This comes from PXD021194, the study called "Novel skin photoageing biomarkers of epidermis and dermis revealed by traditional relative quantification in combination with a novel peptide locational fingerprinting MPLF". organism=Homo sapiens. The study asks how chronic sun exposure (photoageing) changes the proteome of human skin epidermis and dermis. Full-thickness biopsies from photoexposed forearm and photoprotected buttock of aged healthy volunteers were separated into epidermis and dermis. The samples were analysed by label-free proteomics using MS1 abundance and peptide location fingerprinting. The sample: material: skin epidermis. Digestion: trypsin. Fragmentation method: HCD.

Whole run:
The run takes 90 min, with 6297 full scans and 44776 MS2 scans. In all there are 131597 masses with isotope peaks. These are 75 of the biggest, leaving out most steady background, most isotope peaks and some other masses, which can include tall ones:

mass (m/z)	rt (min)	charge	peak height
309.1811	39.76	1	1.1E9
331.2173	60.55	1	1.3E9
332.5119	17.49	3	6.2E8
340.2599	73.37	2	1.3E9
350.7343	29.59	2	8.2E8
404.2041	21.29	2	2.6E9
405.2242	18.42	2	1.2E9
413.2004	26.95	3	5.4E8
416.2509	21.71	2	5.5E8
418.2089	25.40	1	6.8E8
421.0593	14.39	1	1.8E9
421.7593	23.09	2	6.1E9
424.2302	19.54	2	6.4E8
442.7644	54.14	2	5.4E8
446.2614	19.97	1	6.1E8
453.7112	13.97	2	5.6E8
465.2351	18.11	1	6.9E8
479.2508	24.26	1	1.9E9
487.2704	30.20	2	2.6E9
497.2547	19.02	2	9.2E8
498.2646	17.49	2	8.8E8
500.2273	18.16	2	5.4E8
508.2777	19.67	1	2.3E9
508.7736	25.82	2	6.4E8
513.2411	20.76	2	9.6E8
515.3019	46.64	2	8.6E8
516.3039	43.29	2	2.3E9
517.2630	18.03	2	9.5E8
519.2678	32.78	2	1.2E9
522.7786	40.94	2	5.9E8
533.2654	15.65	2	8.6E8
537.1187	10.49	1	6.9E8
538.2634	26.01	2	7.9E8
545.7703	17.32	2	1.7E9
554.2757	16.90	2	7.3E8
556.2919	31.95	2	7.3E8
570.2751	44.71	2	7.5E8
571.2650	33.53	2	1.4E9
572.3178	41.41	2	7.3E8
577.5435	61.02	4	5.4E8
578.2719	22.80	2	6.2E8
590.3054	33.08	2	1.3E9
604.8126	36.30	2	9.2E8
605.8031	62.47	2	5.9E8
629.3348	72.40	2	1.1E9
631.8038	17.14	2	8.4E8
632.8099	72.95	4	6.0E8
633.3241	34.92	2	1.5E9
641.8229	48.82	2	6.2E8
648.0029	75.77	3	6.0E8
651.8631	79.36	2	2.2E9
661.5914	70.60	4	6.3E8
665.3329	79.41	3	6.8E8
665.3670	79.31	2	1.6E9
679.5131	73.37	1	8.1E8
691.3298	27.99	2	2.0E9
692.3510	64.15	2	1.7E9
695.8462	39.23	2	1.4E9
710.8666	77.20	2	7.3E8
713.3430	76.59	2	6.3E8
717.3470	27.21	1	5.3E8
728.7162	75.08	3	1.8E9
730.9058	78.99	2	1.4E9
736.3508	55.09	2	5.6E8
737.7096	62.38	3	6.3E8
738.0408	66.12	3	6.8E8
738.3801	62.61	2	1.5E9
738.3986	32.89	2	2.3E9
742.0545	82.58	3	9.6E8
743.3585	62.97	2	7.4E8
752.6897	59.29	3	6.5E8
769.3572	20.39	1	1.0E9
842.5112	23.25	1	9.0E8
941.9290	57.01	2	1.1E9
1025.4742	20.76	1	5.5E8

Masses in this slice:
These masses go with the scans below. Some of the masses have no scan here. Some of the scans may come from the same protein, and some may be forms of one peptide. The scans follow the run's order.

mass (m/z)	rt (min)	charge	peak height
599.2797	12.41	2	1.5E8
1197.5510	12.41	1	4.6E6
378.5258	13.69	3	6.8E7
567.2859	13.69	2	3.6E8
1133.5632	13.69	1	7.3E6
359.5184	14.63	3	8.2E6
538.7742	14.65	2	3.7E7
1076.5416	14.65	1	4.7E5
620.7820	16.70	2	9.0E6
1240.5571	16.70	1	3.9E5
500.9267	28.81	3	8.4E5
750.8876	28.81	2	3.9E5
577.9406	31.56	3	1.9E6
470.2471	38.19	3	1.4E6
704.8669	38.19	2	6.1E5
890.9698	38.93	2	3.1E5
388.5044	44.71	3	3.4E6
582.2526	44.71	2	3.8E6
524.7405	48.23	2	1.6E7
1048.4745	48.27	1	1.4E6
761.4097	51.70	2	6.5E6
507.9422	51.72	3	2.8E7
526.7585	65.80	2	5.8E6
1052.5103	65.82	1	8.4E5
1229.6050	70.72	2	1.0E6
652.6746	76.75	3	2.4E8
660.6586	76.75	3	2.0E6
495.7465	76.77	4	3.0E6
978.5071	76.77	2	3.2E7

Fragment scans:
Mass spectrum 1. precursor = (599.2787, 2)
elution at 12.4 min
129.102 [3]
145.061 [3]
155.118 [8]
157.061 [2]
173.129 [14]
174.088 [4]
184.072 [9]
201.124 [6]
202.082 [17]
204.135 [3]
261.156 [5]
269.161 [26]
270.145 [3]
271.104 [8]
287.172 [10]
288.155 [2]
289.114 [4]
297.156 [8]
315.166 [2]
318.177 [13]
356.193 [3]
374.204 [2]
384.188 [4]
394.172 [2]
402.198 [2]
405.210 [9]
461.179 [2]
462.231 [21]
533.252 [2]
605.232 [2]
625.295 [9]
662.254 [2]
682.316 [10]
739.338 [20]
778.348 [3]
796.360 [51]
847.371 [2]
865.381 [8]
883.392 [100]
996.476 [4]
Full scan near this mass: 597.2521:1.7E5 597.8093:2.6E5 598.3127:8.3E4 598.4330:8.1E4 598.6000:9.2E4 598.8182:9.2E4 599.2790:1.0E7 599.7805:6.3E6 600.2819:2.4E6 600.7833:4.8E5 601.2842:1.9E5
Labelled peaks: 883.39 y11+, 796.36 y10+, 462.23 y6+, 739.34 y9+, 202.08 b3+, 173.13 internal SI-CO, 318.18 y4+, 682.32 y8+, 287.17 a4+, 405.21 y5+, 184.07 b3-H2O+, 625.30 y7+, 297.16 b4-H2O+, 865.38 y11-H2O+, 201.12 internal SI, 261.16 y3+, 384.19 b5-H2O+, 174.09 a3+, 996.48 y12+, 129.10 y1-H2O+, 778.35 y10-H2O+, 145.06 internal GS, 204.14 y2+, 270.15 internal SIS-H2O, 374.20 a5+, 533.25 y13-H2O++, 402.20 b5+, 288.16 internal SIS, 315.17 b4+
Rank 1: GGSISGGGYGSGGGK 99%

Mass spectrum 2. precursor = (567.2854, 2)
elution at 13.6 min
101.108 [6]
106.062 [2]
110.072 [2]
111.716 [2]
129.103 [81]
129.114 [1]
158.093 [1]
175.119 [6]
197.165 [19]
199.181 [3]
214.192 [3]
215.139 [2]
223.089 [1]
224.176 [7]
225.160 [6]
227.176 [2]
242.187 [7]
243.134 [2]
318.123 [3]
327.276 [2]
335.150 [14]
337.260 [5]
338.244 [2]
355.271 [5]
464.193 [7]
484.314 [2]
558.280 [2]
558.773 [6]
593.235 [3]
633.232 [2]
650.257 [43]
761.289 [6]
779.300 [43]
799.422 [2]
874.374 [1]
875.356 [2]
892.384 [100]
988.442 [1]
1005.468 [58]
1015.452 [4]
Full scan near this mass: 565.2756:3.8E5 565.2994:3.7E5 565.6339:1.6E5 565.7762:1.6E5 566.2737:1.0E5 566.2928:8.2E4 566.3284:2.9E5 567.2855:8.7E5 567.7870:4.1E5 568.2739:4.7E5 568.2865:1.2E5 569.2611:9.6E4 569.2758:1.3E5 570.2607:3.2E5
Labelled peaks: 892.38 y7+, 1005.47 y8+, 650.26 y5+, 779.30 y6+, 335.15 y2+, 242.19 b2+, 464.19 y3+, 224.18 b2-H2O+, 101.11 a1+, 761.29 y6-H2O+, 175.12 y1+, 558.77 precursor-NH3++, 225.16 b2-NH3+, 337.26 b3-H2O+, 355.27 b3+, 214.19 a2+, 318.12 y2-NH3+, 199.18 internal LL-CO, 593.24 y4+, 633.23 y5-NH3+, 327.28 a3+, 799.42 b7+, 227.18 internal LL, 875.36 y7-NH3+, 484.31 b4+, 338.24 b3-NH3+, 558.28 precursor-H2O++, 215.14 internal LE-CO, 243.13 internal LE, 874.37 y7-H2O+, 988.44 y8-NH3+, 129.11 R immonium, 158.09 y1-NH3+
Rank 1: KLLEGEEC(cam)R 99%

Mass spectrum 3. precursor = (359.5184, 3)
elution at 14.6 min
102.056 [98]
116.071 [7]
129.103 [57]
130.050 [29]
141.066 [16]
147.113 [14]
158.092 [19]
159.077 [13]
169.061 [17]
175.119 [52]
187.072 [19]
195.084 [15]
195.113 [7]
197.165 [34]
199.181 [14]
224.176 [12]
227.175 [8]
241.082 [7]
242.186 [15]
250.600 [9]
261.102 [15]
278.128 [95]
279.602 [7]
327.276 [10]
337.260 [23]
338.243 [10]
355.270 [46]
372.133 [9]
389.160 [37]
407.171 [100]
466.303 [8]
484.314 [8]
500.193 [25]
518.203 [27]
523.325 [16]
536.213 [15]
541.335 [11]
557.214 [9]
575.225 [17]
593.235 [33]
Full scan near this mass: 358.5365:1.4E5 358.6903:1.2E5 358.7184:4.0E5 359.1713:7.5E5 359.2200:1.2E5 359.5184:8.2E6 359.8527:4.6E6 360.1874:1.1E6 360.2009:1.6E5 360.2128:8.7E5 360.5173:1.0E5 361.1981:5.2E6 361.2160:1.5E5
Against scan 2, this peptide measures about 57.02 Da lighter. The peaks in common include that scan's b2+, b3+, b4+ and y1+. Shifted by that mass: scan 2's y2+ to 278.13, y3+ to 407.17, y4+ to 536.21, y5+ to 593.24.
Labelled peaks: 407.17 y3+, 102.06 E immonium, 278.13 y2+, 175.12 y1+, 355.27 b3+, 389.16 y3-H2O+, 593.24 y5+, 518.20 y4-H2O+, 337.26 b3-H2O+, 158.09 y1-NH3+, 187.07 internal EG, 575.23 y5-H2O+, 169.06 internal EG-H2O, 523.33 b5-H2O+, 261.10 y2-NH3+, 536.21 y4+, 195.08 y3-H2O++, 242.19 b2+, 199.18 internal LL-CO, 159.08 internal EG-CO, 224.18 b2-H2O+, 541.34 b5+, 327.28 a3+, 338.24 b3-NH3+, 484.31 b4+, 227.18 internal LL, 466.30 b4-H2O+
Rank 1: KLLEGEECR 99%

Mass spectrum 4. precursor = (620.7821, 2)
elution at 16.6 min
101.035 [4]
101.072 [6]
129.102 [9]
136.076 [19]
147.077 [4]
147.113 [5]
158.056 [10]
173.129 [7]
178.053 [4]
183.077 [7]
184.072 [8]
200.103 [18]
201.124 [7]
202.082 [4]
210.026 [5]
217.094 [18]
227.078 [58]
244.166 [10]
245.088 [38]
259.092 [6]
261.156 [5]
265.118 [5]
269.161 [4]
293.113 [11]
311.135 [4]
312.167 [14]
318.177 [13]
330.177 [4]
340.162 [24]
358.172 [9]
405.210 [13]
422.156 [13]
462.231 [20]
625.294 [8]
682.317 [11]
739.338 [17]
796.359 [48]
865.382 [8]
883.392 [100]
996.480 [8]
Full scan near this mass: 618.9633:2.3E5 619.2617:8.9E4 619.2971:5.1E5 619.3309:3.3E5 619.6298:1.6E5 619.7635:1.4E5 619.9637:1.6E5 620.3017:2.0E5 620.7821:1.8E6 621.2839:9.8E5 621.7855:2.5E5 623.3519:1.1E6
Relative to scan 1, the neutral mass is about 43.01 Da heavier. Recurring here: scan 1's y5+, y6+, y7+, y8+, y9+, y10+, y11+ and y12+. Shifted by that mass: scan 1's b3+ to 245.09, b4+ to 358.17.
Labelled peaks: 883.39 y11+, 227.08 b3-H2O+, 796.36 y10+, 245.09 b3+, 340.16 b4-H2O+, 462.23 y6+, 136.08 Y immonium, 217.09 a3+, 739.34 y9+, 405.21 y5+, 318.18 y4+, 682.32 y8+, 158.06 b2+, 129.10 y1-H2O+, 358.17 b4+, 184.07 internal SGG-H2O, 996.48 y12+, 865.38 y11-H2O+, 625.29 y7+, 201.12 internal SI, 173.13 internal SI-CO, 147.11 y1+, 261.16 y3+, 101.04 b1+, 330.18 a4+, 202.08 internal SGG
Rank 1: (carb)-GGSISGGGYGSGGGK 90%

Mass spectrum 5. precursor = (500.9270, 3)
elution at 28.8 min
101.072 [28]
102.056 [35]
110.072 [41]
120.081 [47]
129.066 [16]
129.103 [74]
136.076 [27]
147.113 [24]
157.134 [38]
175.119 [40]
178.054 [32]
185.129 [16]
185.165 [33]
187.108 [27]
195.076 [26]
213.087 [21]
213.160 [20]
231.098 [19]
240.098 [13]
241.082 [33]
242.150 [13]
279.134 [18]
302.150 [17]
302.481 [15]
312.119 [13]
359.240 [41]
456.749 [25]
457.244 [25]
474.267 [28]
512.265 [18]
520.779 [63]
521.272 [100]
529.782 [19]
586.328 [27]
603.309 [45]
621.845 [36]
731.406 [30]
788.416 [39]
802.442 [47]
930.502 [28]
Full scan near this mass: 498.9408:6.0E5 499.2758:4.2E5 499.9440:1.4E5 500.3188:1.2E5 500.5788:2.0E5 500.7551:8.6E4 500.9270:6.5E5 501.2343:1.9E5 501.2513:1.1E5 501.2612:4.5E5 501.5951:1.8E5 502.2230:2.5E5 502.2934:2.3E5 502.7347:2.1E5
Labelled peaks: 521.27 y9-NH3++, 520.78 y9-H2O++, 802.44 y7+, 603.31 y5+, 359.24 y3+, 175.12 y1+, 157.13 internal AL-CO, 621.85 y11++, 102.06 a1+, 241.08 b2-H2O+, 731.41 y6+, 474.27 y4+, 101.07 Q immonium, 930.50 y8+, 586.33 y10++, 457.24 y4-NH3+, 456.75 y8-H2O++, 231.10 a2+, 529.78 y9++, 185.13 internal AL, 242.15 internal LQ, 312.12 b3-H2O+
Rank 1: EEALQQAKEDLAR 99%

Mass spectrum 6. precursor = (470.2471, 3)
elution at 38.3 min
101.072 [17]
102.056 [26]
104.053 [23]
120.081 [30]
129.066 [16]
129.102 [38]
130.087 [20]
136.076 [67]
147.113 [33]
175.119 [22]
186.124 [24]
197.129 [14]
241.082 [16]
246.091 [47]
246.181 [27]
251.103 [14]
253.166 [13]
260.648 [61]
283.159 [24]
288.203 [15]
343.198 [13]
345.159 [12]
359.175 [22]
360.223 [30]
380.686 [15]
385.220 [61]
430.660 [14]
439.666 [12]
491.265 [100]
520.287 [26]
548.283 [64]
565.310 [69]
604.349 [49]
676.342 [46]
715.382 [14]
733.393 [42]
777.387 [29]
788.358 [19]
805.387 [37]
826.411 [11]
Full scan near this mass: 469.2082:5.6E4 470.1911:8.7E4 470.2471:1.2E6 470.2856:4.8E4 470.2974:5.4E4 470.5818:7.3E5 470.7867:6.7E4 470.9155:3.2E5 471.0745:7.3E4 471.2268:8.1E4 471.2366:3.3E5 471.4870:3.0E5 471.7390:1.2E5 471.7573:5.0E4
Labelled peaks: 491.27 y4+, 136.08 Y immonium, 548.28 b4+, 385.22 b3+, 604.35 y5+, 246.09 internal MN, 676.34 b5+, 733.39 y6+, 129.10 y1-H2O+, 805.39 b6+, 147.11 y1+, 360.22 y3+, 777.39 a6+, 246.18 y2+, 520.29 a4+, 102.06 E immonium, 104.05 M immonium, 359.18 internal LMN, 130.09 y1-NH3+, 788.36 b6-NH3+, 101.07 Q immonium, 715.38 y6-H2O+, 343.20 y3-NH3+, 253.17 b2-NH3+, 345.16 internal MNV
Rank 1: LRDYQELMNVK 99%

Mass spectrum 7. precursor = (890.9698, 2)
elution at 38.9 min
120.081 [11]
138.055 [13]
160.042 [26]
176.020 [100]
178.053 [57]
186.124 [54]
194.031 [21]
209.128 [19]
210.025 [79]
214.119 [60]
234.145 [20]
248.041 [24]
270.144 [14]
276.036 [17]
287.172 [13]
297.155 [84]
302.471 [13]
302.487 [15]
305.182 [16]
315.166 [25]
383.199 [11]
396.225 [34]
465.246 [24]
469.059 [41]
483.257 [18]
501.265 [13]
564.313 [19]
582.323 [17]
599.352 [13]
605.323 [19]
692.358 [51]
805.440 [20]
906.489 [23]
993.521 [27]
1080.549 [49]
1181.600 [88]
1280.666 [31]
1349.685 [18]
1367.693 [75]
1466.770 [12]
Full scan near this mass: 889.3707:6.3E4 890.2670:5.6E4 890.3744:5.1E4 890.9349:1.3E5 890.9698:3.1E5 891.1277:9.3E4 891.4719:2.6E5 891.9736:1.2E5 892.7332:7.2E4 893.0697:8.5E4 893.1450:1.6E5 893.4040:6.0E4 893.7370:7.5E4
Labelled peaks: 1181.60 y12+, 297.16 b3-H2O+, 1367.69 y14+, 214.12 b2+, 186.12 a2+, 692.36 y7+, 1080.55 y11+, 396.23 b4-H2O+, 1280.67 y13+, 993.52 y10+, 315.17 b3+, 906.49 y9+, 805.44 y8+, 234.15 y2+, 605.32 y6+, 483.26 b5-H2O+, 1349.69 y14-H2O+, 582.32 b6-H2O+, 305.18 y3+, 501.27 b5+, 287.17 a3+, 1466.77 y15+
Rank 1: NVTVSVTSSTISSNVASK 99%

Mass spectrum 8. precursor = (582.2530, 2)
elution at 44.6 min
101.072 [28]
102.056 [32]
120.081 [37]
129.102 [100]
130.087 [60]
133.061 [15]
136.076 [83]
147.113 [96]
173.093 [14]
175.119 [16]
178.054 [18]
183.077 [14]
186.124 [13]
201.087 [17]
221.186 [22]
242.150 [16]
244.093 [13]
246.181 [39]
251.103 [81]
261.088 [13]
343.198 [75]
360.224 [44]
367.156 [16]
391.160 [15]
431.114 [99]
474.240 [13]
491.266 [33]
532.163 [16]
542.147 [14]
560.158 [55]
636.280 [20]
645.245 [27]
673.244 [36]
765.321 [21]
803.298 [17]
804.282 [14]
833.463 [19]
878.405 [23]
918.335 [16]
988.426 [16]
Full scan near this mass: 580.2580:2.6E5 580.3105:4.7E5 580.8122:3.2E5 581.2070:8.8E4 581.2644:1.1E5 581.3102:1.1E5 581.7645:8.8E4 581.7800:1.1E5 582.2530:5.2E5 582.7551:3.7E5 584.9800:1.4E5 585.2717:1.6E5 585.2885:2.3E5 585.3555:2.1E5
Against scan 6, the neutral mass is about 245.23 Da lighter. Shared peaks include scan 6's y1+, y2+, y3+ and y4+. Shifted by that mass: that scan's b6+ to 560.16 (b4+ here).
Labelled peaks: 129.10 y1-H2O+, 147.11 y1+, 136.08 Y immonium, 251.10 a2+, 343.20 y3-NH3+, 130.09 y1-NH3+, 560.16 b4+, 360.22 y3+, 246.18 y2+, 673.24 b5+, 491.27 y4+, 101.07 Q immonium, 645.25 a5+, 532.16 a4+, 542.15 b4-H2O+, 804.28 b6+, 474.24 y4-NH3+, 261.09 b2-H2O+
Rank 1: DYQELMNVK and an aluminium ion in place of three protons (+23.958 Da), position not fixed by the fragments 90%

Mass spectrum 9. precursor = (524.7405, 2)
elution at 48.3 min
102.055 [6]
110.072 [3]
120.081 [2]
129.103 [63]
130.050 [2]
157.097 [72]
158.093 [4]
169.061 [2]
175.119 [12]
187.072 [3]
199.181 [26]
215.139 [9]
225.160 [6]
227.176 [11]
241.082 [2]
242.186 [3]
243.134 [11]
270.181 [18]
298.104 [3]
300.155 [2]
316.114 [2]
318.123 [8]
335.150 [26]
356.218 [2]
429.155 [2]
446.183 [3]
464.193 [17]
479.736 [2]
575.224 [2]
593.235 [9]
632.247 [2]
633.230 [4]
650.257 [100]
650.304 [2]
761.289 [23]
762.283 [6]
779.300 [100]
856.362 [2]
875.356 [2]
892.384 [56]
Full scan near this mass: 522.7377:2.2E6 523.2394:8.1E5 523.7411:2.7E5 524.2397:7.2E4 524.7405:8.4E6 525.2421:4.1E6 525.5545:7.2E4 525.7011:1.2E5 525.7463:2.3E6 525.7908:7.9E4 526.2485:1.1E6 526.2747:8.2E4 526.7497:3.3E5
Against scan 2, the neutral mass is about 85.09 Da lighter. Shared peaks include scan 2's y1+, y2+, y3+, y4+, y5+, y6+ and y7+. Moved by the same mass: that scan's b2+ to 157.10 (b1+ here), b3+ to 270.18 (b2+ here).
Labelled peaks: 650.26 y5+, 779.30 y6+, 157.10 b1+, 129.10 a1+, 892.38 y7+, 335.15 y2+, 761.29 y6-H2O+, 270.18 b2+, 464.19 y3+, 175.12 y1+, 243.13 internal LE, 215.14 internal LE-CO, 593.24 y4+, 318.12 y2-NH3+, 102.06 E immonium, 158.09 y1-NH3+, 633.23 y5-NH3+, 298.10 internal EGE-H2O, 446.18 y3-H2O+, 187.07 internal EG, 242.19 a2+, 875.36 y7-NH3+, 316.11 internal EGE, 300.16 internal LEG, 169.06 internal EG-H2O, 632.25 y5-H2O+, 575.22 y4-H2O+
Rank 1: (carb)-LLEGEEC(cam)R 90%

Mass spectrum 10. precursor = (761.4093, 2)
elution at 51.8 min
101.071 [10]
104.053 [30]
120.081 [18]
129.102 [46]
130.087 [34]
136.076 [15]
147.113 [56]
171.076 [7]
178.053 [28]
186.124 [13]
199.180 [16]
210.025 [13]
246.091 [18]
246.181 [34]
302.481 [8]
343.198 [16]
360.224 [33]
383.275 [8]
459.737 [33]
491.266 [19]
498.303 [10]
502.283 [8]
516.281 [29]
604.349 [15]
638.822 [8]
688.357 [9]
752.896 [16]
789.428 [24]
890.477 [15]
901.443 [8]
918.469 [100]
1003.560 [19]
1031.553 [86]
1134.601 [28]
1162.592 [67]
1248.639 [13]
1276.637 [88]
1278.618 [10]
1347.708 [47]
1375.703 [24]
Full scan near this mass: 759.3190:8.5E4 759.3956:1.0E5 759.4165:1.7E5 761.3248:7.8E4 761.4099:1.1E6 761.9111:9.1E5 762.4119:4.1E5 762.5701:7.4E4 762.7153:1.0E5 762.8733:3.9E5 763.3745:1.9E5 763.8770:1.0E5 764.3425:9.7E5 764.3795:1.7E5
Relative to scan 6, the neutral mass is about 113.08 Da heavier. The peaks in common include that scan's y1+, y2+, y3+, y4+ and y5+. Moved by the same mass: that scan's b3+ to 498.30 (b4+ here), b5+ to 789.43 (b6+ here), b6+ to 918.47 (b7+ here).
Labelled peaks: 918.47 b7+, 1276.64 b10+, 1031.55 b8+, 1162.59 b9+, 147.11 y1+, 1347.71 a11+, 129.10 y1-H2O+, 130.09 y1-NH3+, 246.18 y2+, 360.22 y3+, 459.74 b7++, 104.05 M immonium, 516.28 b8++, 1134.60 a9+, 789.43 b6+, 1375.70 b11+, 491.27 y4+, 1003.56 a8+, 246.09 internal MN, 752.90 precursor-NH3++, 343.20 y3-NH3+, 199.18 a2+, 890.48 a7+, 604.35 y5+, 136.08 Y immonium, 1248.64 a10+, 1278.62 y10-NH3+, 498.30 b4+, 101.07 Q immonium, 688.36 b11++, 901.44 b7-NH3+, 638.82 b10++, 383.28 b3+
Rank 1: LLRDYQELMNVK 99%

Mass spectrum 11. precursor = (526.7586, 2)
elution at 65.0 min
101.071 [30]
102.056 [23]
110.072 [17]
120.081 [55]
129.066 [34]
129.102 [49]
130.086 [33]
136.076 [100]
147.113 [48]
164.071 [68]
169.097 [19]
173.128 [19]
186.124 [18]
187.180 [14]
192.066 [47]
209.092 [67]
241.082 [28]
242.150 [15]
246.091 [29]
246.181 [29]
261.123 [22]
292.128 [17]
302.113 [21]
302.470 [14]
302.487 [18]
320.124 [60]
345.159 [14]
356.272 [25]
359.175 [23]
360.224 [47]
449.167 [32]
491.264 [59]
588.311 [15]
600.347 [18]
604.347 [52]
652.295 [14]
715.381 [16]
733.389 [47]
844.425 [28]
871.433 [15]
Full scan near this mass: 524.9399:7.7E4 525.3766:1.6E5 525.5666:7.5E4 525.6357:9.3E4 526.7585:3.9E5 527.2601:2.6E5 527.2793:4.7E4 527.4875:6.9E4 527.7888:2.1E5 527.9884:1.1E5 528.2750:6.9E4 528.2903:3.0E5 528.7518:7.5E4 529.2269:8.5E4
Relative to scan 6, this peptide measures about 356.22 Da lighter. The peaks in common include scan 6's y1+, y2+, y3+, y4+, y5+ and y6+. Moved by the same mass: scan 6's b4+ to 192.07 (b1+ here), b5+ to 320.12 (b2+ here), b6+ to 449.17 (b3+ here).
Labelled peaks: 136.08 Y immonium, 164.07 a1+, 320.12 b2+, 491.26 y4+, 604.35 y5+, 129.10 y1-H2O+, 147.11 y1+, 360.22 y3+, 192.07 b1+, 733.39 y6+, 130.09 y1-NH3+, 449.17 b3+, 101.07 Q immonium, 246.18 y2+, 246.09 internal MN, 844.43 y7-NH3+, 102.06 E immonium, 359.18 internal LMN, 302.11 b2-H2O+, 292.13 a2+, 715.38 y6-H2O+, 345.16 internal MNV
Rank 1: (fo)-YQELMNVK 90%

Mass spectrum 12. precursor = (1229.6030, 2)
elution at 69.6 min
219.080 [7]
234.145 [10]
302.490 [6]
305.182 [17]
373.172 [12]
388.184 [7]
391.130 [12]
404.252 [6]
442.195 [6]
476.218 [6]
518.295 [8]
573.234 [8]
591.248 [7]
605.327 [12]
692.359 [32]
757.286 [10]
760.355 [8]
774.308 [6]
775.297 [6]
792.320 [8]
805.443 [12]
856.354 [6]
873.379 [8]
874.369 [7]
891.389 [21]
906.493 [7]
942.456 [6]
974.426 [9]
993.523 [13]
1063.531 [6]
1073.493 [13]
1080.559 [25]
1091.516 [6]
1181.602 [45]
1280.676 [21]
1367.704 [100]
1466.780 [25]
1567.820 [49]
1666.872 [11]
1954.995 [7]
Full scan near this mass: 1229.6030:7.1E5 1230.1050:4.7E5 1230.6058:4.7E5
Relative to scan 7, this peptide measures about 677.27 Da heavier. The peaks in common include that scan's y8+, y9+, y10+, y11+, y12+, y13+, y14+ and y15+. Shifted by that mass: scan 7's b2+ to 891.39 (b9+ here).
Labelled peaks: 1367.70 y14+, 1567.82 y16+, 1181.60 y12+, 692.36 y7+, 1466.78 y15+, 1080.56 y11+, 1280.68 y13+, 891.39 b9+, 305.18 y3+, 1073.49 b11-H2O+, 993.52 y10+, 605.33 y6+, 391.13 b4+, 373.17 internal SGDL, 805.44 y8+, 234.15 y2+, 974.43 b10-H2O+, 518.30 y5+, 873.38 b9-H2O+, 573.23 b6-H2O+, 792.32 b8+, 906.49 y9+, 388.18 internal SSNV, 1955.00 y20+, 219.08 b2+, 591.25 b6+, 874.37 b9-NH3+, 1063.53 y11-NH3+, 775.30 b8-NH3+, 774.31 b8-H2O+, 1091.52 b11+, 404.25 y4+
Rank 1: MSGDLSSNVTVSVTSSTISSNVASK 99%

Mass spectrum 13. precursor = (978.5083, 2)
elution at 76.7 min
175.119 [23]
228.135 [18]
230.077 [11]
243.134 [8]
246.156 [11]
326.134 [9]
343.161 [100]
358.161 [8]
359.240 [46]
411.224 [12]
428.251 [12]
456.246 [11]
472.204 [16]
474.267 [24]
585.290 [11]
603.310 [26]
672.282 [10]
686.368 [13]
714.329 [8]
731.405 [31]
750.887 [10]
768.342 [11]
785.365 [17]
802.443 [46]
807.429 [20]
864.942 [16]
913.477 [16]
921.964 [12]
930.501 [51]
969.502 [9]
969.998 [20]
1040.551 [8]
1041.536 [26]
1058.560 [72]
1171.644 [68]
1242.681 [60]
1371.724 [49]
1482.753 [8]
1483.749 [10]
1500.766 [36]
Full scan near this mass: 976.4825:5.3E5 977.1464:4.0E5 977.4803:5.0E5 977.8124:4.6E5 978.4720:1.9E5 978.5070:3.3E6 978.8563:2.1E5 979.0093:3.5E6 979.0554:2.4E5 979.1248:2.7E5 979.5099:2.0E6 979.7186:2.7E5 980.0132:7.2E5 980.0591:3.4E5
Relative to scan 5, this peptide measures about 455.24 Da heavier. Shared peaks include scan 5's y1+, y3+, y4+, y5+, y6+, y7+ and y8+.
Labelled peaks: 343.16 b3+, 1058.56 y9+, 1171.64 y10+, 1242.68 y11+, 930.50 y8+, 1371.72 y12+, 802.44 y7+, 359.24 y3+, 1500.77 y13+, 731.41 y6+, 603.31 y5+, 1041.54 y9-NH3+, 474.27 y4+, 175.12 y1+, 970.00 precursor-NH3++, 807.43 y14++, 228.14 b2+, 785.37 b7+, 913.48 y8-NH3+, 864.94 y15++, 472.20 internal NDLE, 686.37 y12++, 428.25 a4+, 921.96 y16++, 456.25 b4+, 246.16 y2+, 768.34 b7-NH3+, 585.29 b5+, 230.08 internal ND, 1483.75 y13-NH3+, 750.89 y13++, 969.50 precursor-H2O++, 326.13 b3-NH3+, 1040.55 y9-H2O+, 358.16 internal DLE, 1482.75 b13+, 714.33 b6+, 243.13 internal LE
Rank 1: LNDLEEALQQAKEDLAR 99%

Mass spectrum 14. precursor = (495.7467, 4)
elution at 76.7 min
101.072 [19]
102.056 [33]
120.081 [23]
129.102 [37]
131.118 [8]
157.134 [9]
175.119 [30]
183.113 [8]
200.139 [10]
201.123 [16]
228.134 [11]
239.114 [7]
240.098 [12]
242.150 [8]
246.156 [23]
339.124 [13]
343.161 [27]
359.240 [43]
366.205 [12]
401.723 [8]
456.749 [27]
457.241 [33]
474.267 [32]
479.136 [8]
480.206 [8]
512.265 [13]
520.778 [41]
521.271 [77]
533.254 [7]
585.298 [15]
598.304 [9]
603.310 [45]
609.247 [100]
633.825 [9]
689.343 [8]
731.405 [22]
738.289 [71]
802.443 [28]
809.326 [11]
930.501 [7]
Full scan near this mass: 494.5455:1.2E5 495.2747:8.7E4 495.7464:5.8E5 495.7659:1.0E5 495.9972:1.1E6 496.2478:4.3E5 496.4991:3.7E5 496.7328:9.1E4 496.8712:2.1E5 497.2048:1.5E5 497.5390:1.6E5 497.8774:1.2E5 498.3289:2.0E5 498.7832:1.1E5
Relative to scan 13, this peptide measures about 23.96 Da heavier. Recurring here: scan 13's y1+, y2+, y3+, y4+, y5+, y6+, y7+ and y8+. Shifted by that mass: that scan's b5+ to 609.25, b6+ to 738.29, b7+ to 809.33.
Labelled peaks: 609.25 b5+, 521.27 y9-NH3++, 738.29 b6+, 603.31 y5+, 359.24 y3+, 520.78 y9-H2O++, 457.24 y4-NH3+, 102.06 E immonium, 474.27 y4+, 175.12 y1+, 802.44 y7+, 343.16 b3+, 456.75 y8-H2O++, 246.16 y2+, 731.41 y6+, 101.07 Q immonium, 585.30 y5-H2O+, 366.21 y6++, 809.33 b7+, 228.13 b2+, 200.14 a2+, 401.72 y7++, 242.15 internal LQ, 930.50 y8+
Rank 1: LNDLEEALQQAKEDLAR, carrying an aluminium ion in place of three protons (+23.958 Da) at an undetermined site 90%

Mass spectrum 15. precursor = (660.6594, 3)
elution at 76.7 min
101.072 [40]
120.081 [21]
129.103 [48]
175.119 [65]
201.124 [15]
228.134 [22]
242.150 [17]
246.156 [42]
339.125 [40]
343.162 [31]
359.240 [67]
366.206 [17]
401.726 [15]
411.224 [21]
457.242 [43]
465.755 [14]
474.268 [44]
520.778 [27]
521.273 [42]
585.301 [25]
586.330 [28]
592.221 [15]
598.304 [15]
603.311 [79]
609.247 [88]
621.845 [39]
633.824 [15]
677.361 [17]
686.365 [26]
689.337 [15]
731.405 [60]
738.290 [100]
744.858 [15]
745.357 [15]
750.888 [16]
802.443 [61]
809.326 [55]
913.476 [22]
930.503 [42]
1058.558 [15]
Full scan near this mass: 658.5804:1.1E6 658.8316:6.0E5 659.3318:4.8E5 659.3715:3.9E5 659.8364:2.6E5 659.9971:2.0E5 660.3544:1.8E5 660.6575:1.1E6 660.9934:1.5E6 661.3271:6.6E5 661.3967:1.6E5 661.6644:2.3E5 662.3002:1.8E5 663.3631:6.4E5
Same neutral mass as scan 14, in a different charge state and at about the same time. Recurring here: that scan's y3+, y4+, y5+, y6+, y6++, y7+, y7++ and y8+.
Labelled peaks: 738.29 b6+, 609.25 b5+, 603.31 y5+, 359.24 y3+, 175.12 y1+, 802.44 y7+, 731.41 y6+, 809.33 b7+, 474.27 y4+, 457.24 y4-NH3+, 521.27 y9-NH3++, 930.50 y8+, 246.16 y2+, 101.07 Q immonium, 621.85 y11++, 343.16 b3+, 586.33 y10++, 520.78 y9-H2O++, 686.37 y12++, 585.30 y5-H2O+, 228.13 b2+, 913.48 y8-NH3+, 366.21 y6++, 242.15 internal LQ, 677.36 y12-H2O++, 592.22 b5-NH3+, 689.34 b12++, 401.73 y7++, 1058.56 y9+, 465.76 y8++
Rank 1: LNDLEEALQQAKEDLAR with an aluminium ion in place of three protons (+23.958 Da); the site is not settled 90%

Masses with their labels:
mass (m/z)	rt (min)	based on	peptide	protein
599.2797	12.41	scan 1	GGSISGGGYGSGGGK	KRT2 (or a close relative)
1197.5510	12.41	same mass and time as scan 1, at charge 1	GGSISGGGYGSGGGK	KRT2 (or a close relative)
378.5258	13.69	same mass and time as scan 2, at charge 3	KLLEGEEC(cam)R	KRT2 (or a close relative)
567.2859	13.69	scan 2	KLLEGEEC(cam)R	KRT2 (or a close relative)
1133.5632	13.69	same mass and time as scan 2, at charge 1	KLLEGEEC(cam)R	KRT2 (or a close relative)
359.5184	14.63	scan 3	KLLEGEECR	KRT2 (or a close relative)
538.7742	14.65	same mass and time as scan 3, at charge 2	KLLEGEECR	KRT2 (or a close relative)
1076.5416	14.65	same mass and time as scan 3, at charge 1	KLLEGEECR	KRT2 (or a close relative)
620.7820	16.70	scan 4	(carb)-GGSISGGGYGSGGGK	KRT2 (or a close relative)
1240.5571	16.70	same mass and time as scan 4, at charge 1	(carb)-GGSISGGGYGSGGGK	KRT2 (or a close relative)
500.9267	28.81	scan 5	EEALQQAKEDLAR	KRT2 (or a close relative)
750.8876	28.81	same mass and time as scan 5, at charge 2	EEALQQAKEDLAR	KRT2 (or a close relative)
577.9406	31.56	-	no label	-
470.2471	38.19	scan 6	LRDYQELMNVK	KRT2 (or a close relative)
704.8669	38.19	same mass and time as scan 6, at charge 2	LRDYQELMNVK	KRT2 (or a close relative)
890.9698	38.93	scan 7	NVTVSVTSSTISSNVASK	KRT2 (or a close relative)
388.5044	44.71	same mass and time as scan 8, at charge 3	DYQELMNVK plus an aluminium ion in place of three protons (+23.958 Da), site not determined	KRT2 (or a close relative)
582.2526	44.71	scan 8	DYQELMNVK plus an aluminium ion in place of three protons (+23.958 Da), site not determined	KRT2 (or a close relative)
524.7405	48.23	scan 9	(carb)-LLEGEEC(cam)R	KRT2 (or a close relative)
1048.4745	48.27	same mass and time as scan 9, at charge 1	(carb)-LLEGEEC(cam)R	KRT2 (or a close relative)
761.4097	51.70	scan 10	LLRDYQELMNVK	KRT2 (or a close relative)
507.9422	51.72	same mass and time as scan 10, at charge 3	LLRDYQELMNVK	KRT2 (or a close relative)
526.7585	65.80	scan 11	(fo)-YQELMNVK	KRT2 (or a close relative)
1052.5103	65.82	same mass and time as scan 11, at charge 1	(fo)-YQELMNVK	KRT2 (or a close relative)
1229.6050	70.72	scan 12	MSGDLSSNVTVSVTSSTISSNVASK	KRT2 (or a close relative)
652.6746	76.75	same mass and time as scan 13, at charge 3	LNDLEEALQQAKEDLAR	KRT2 (or a close relative)
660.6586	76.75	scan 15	LNDLEEALQQAKEDLAR and an aluminium ion in place of three protons (+23.958 Da), position not fixed by the fragments	KRT2 (or a close relative)
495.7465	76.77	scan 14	LNDLEEALQQAKEDLAR + an aluminium ion in place of three protons (+23.958 Da) (site open)	KRT2 (or a close relative)
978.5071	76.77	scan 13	LNDLEEALQQAKEDLAR	KRT2 (or a close relative)

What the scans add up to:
- Scans 1, 2, 3, 4, 5, 6, 7, 8, 9, 10, 11, 12, 13, 14 and 15: 11 peptides of Keratin, type II cytoskeletal 2 epidermal (KRT2, P35908). These scans cover residues 442-470, 482-515 and 581-595 of its 639 residues. 6 of the peptides could also come from a close relative.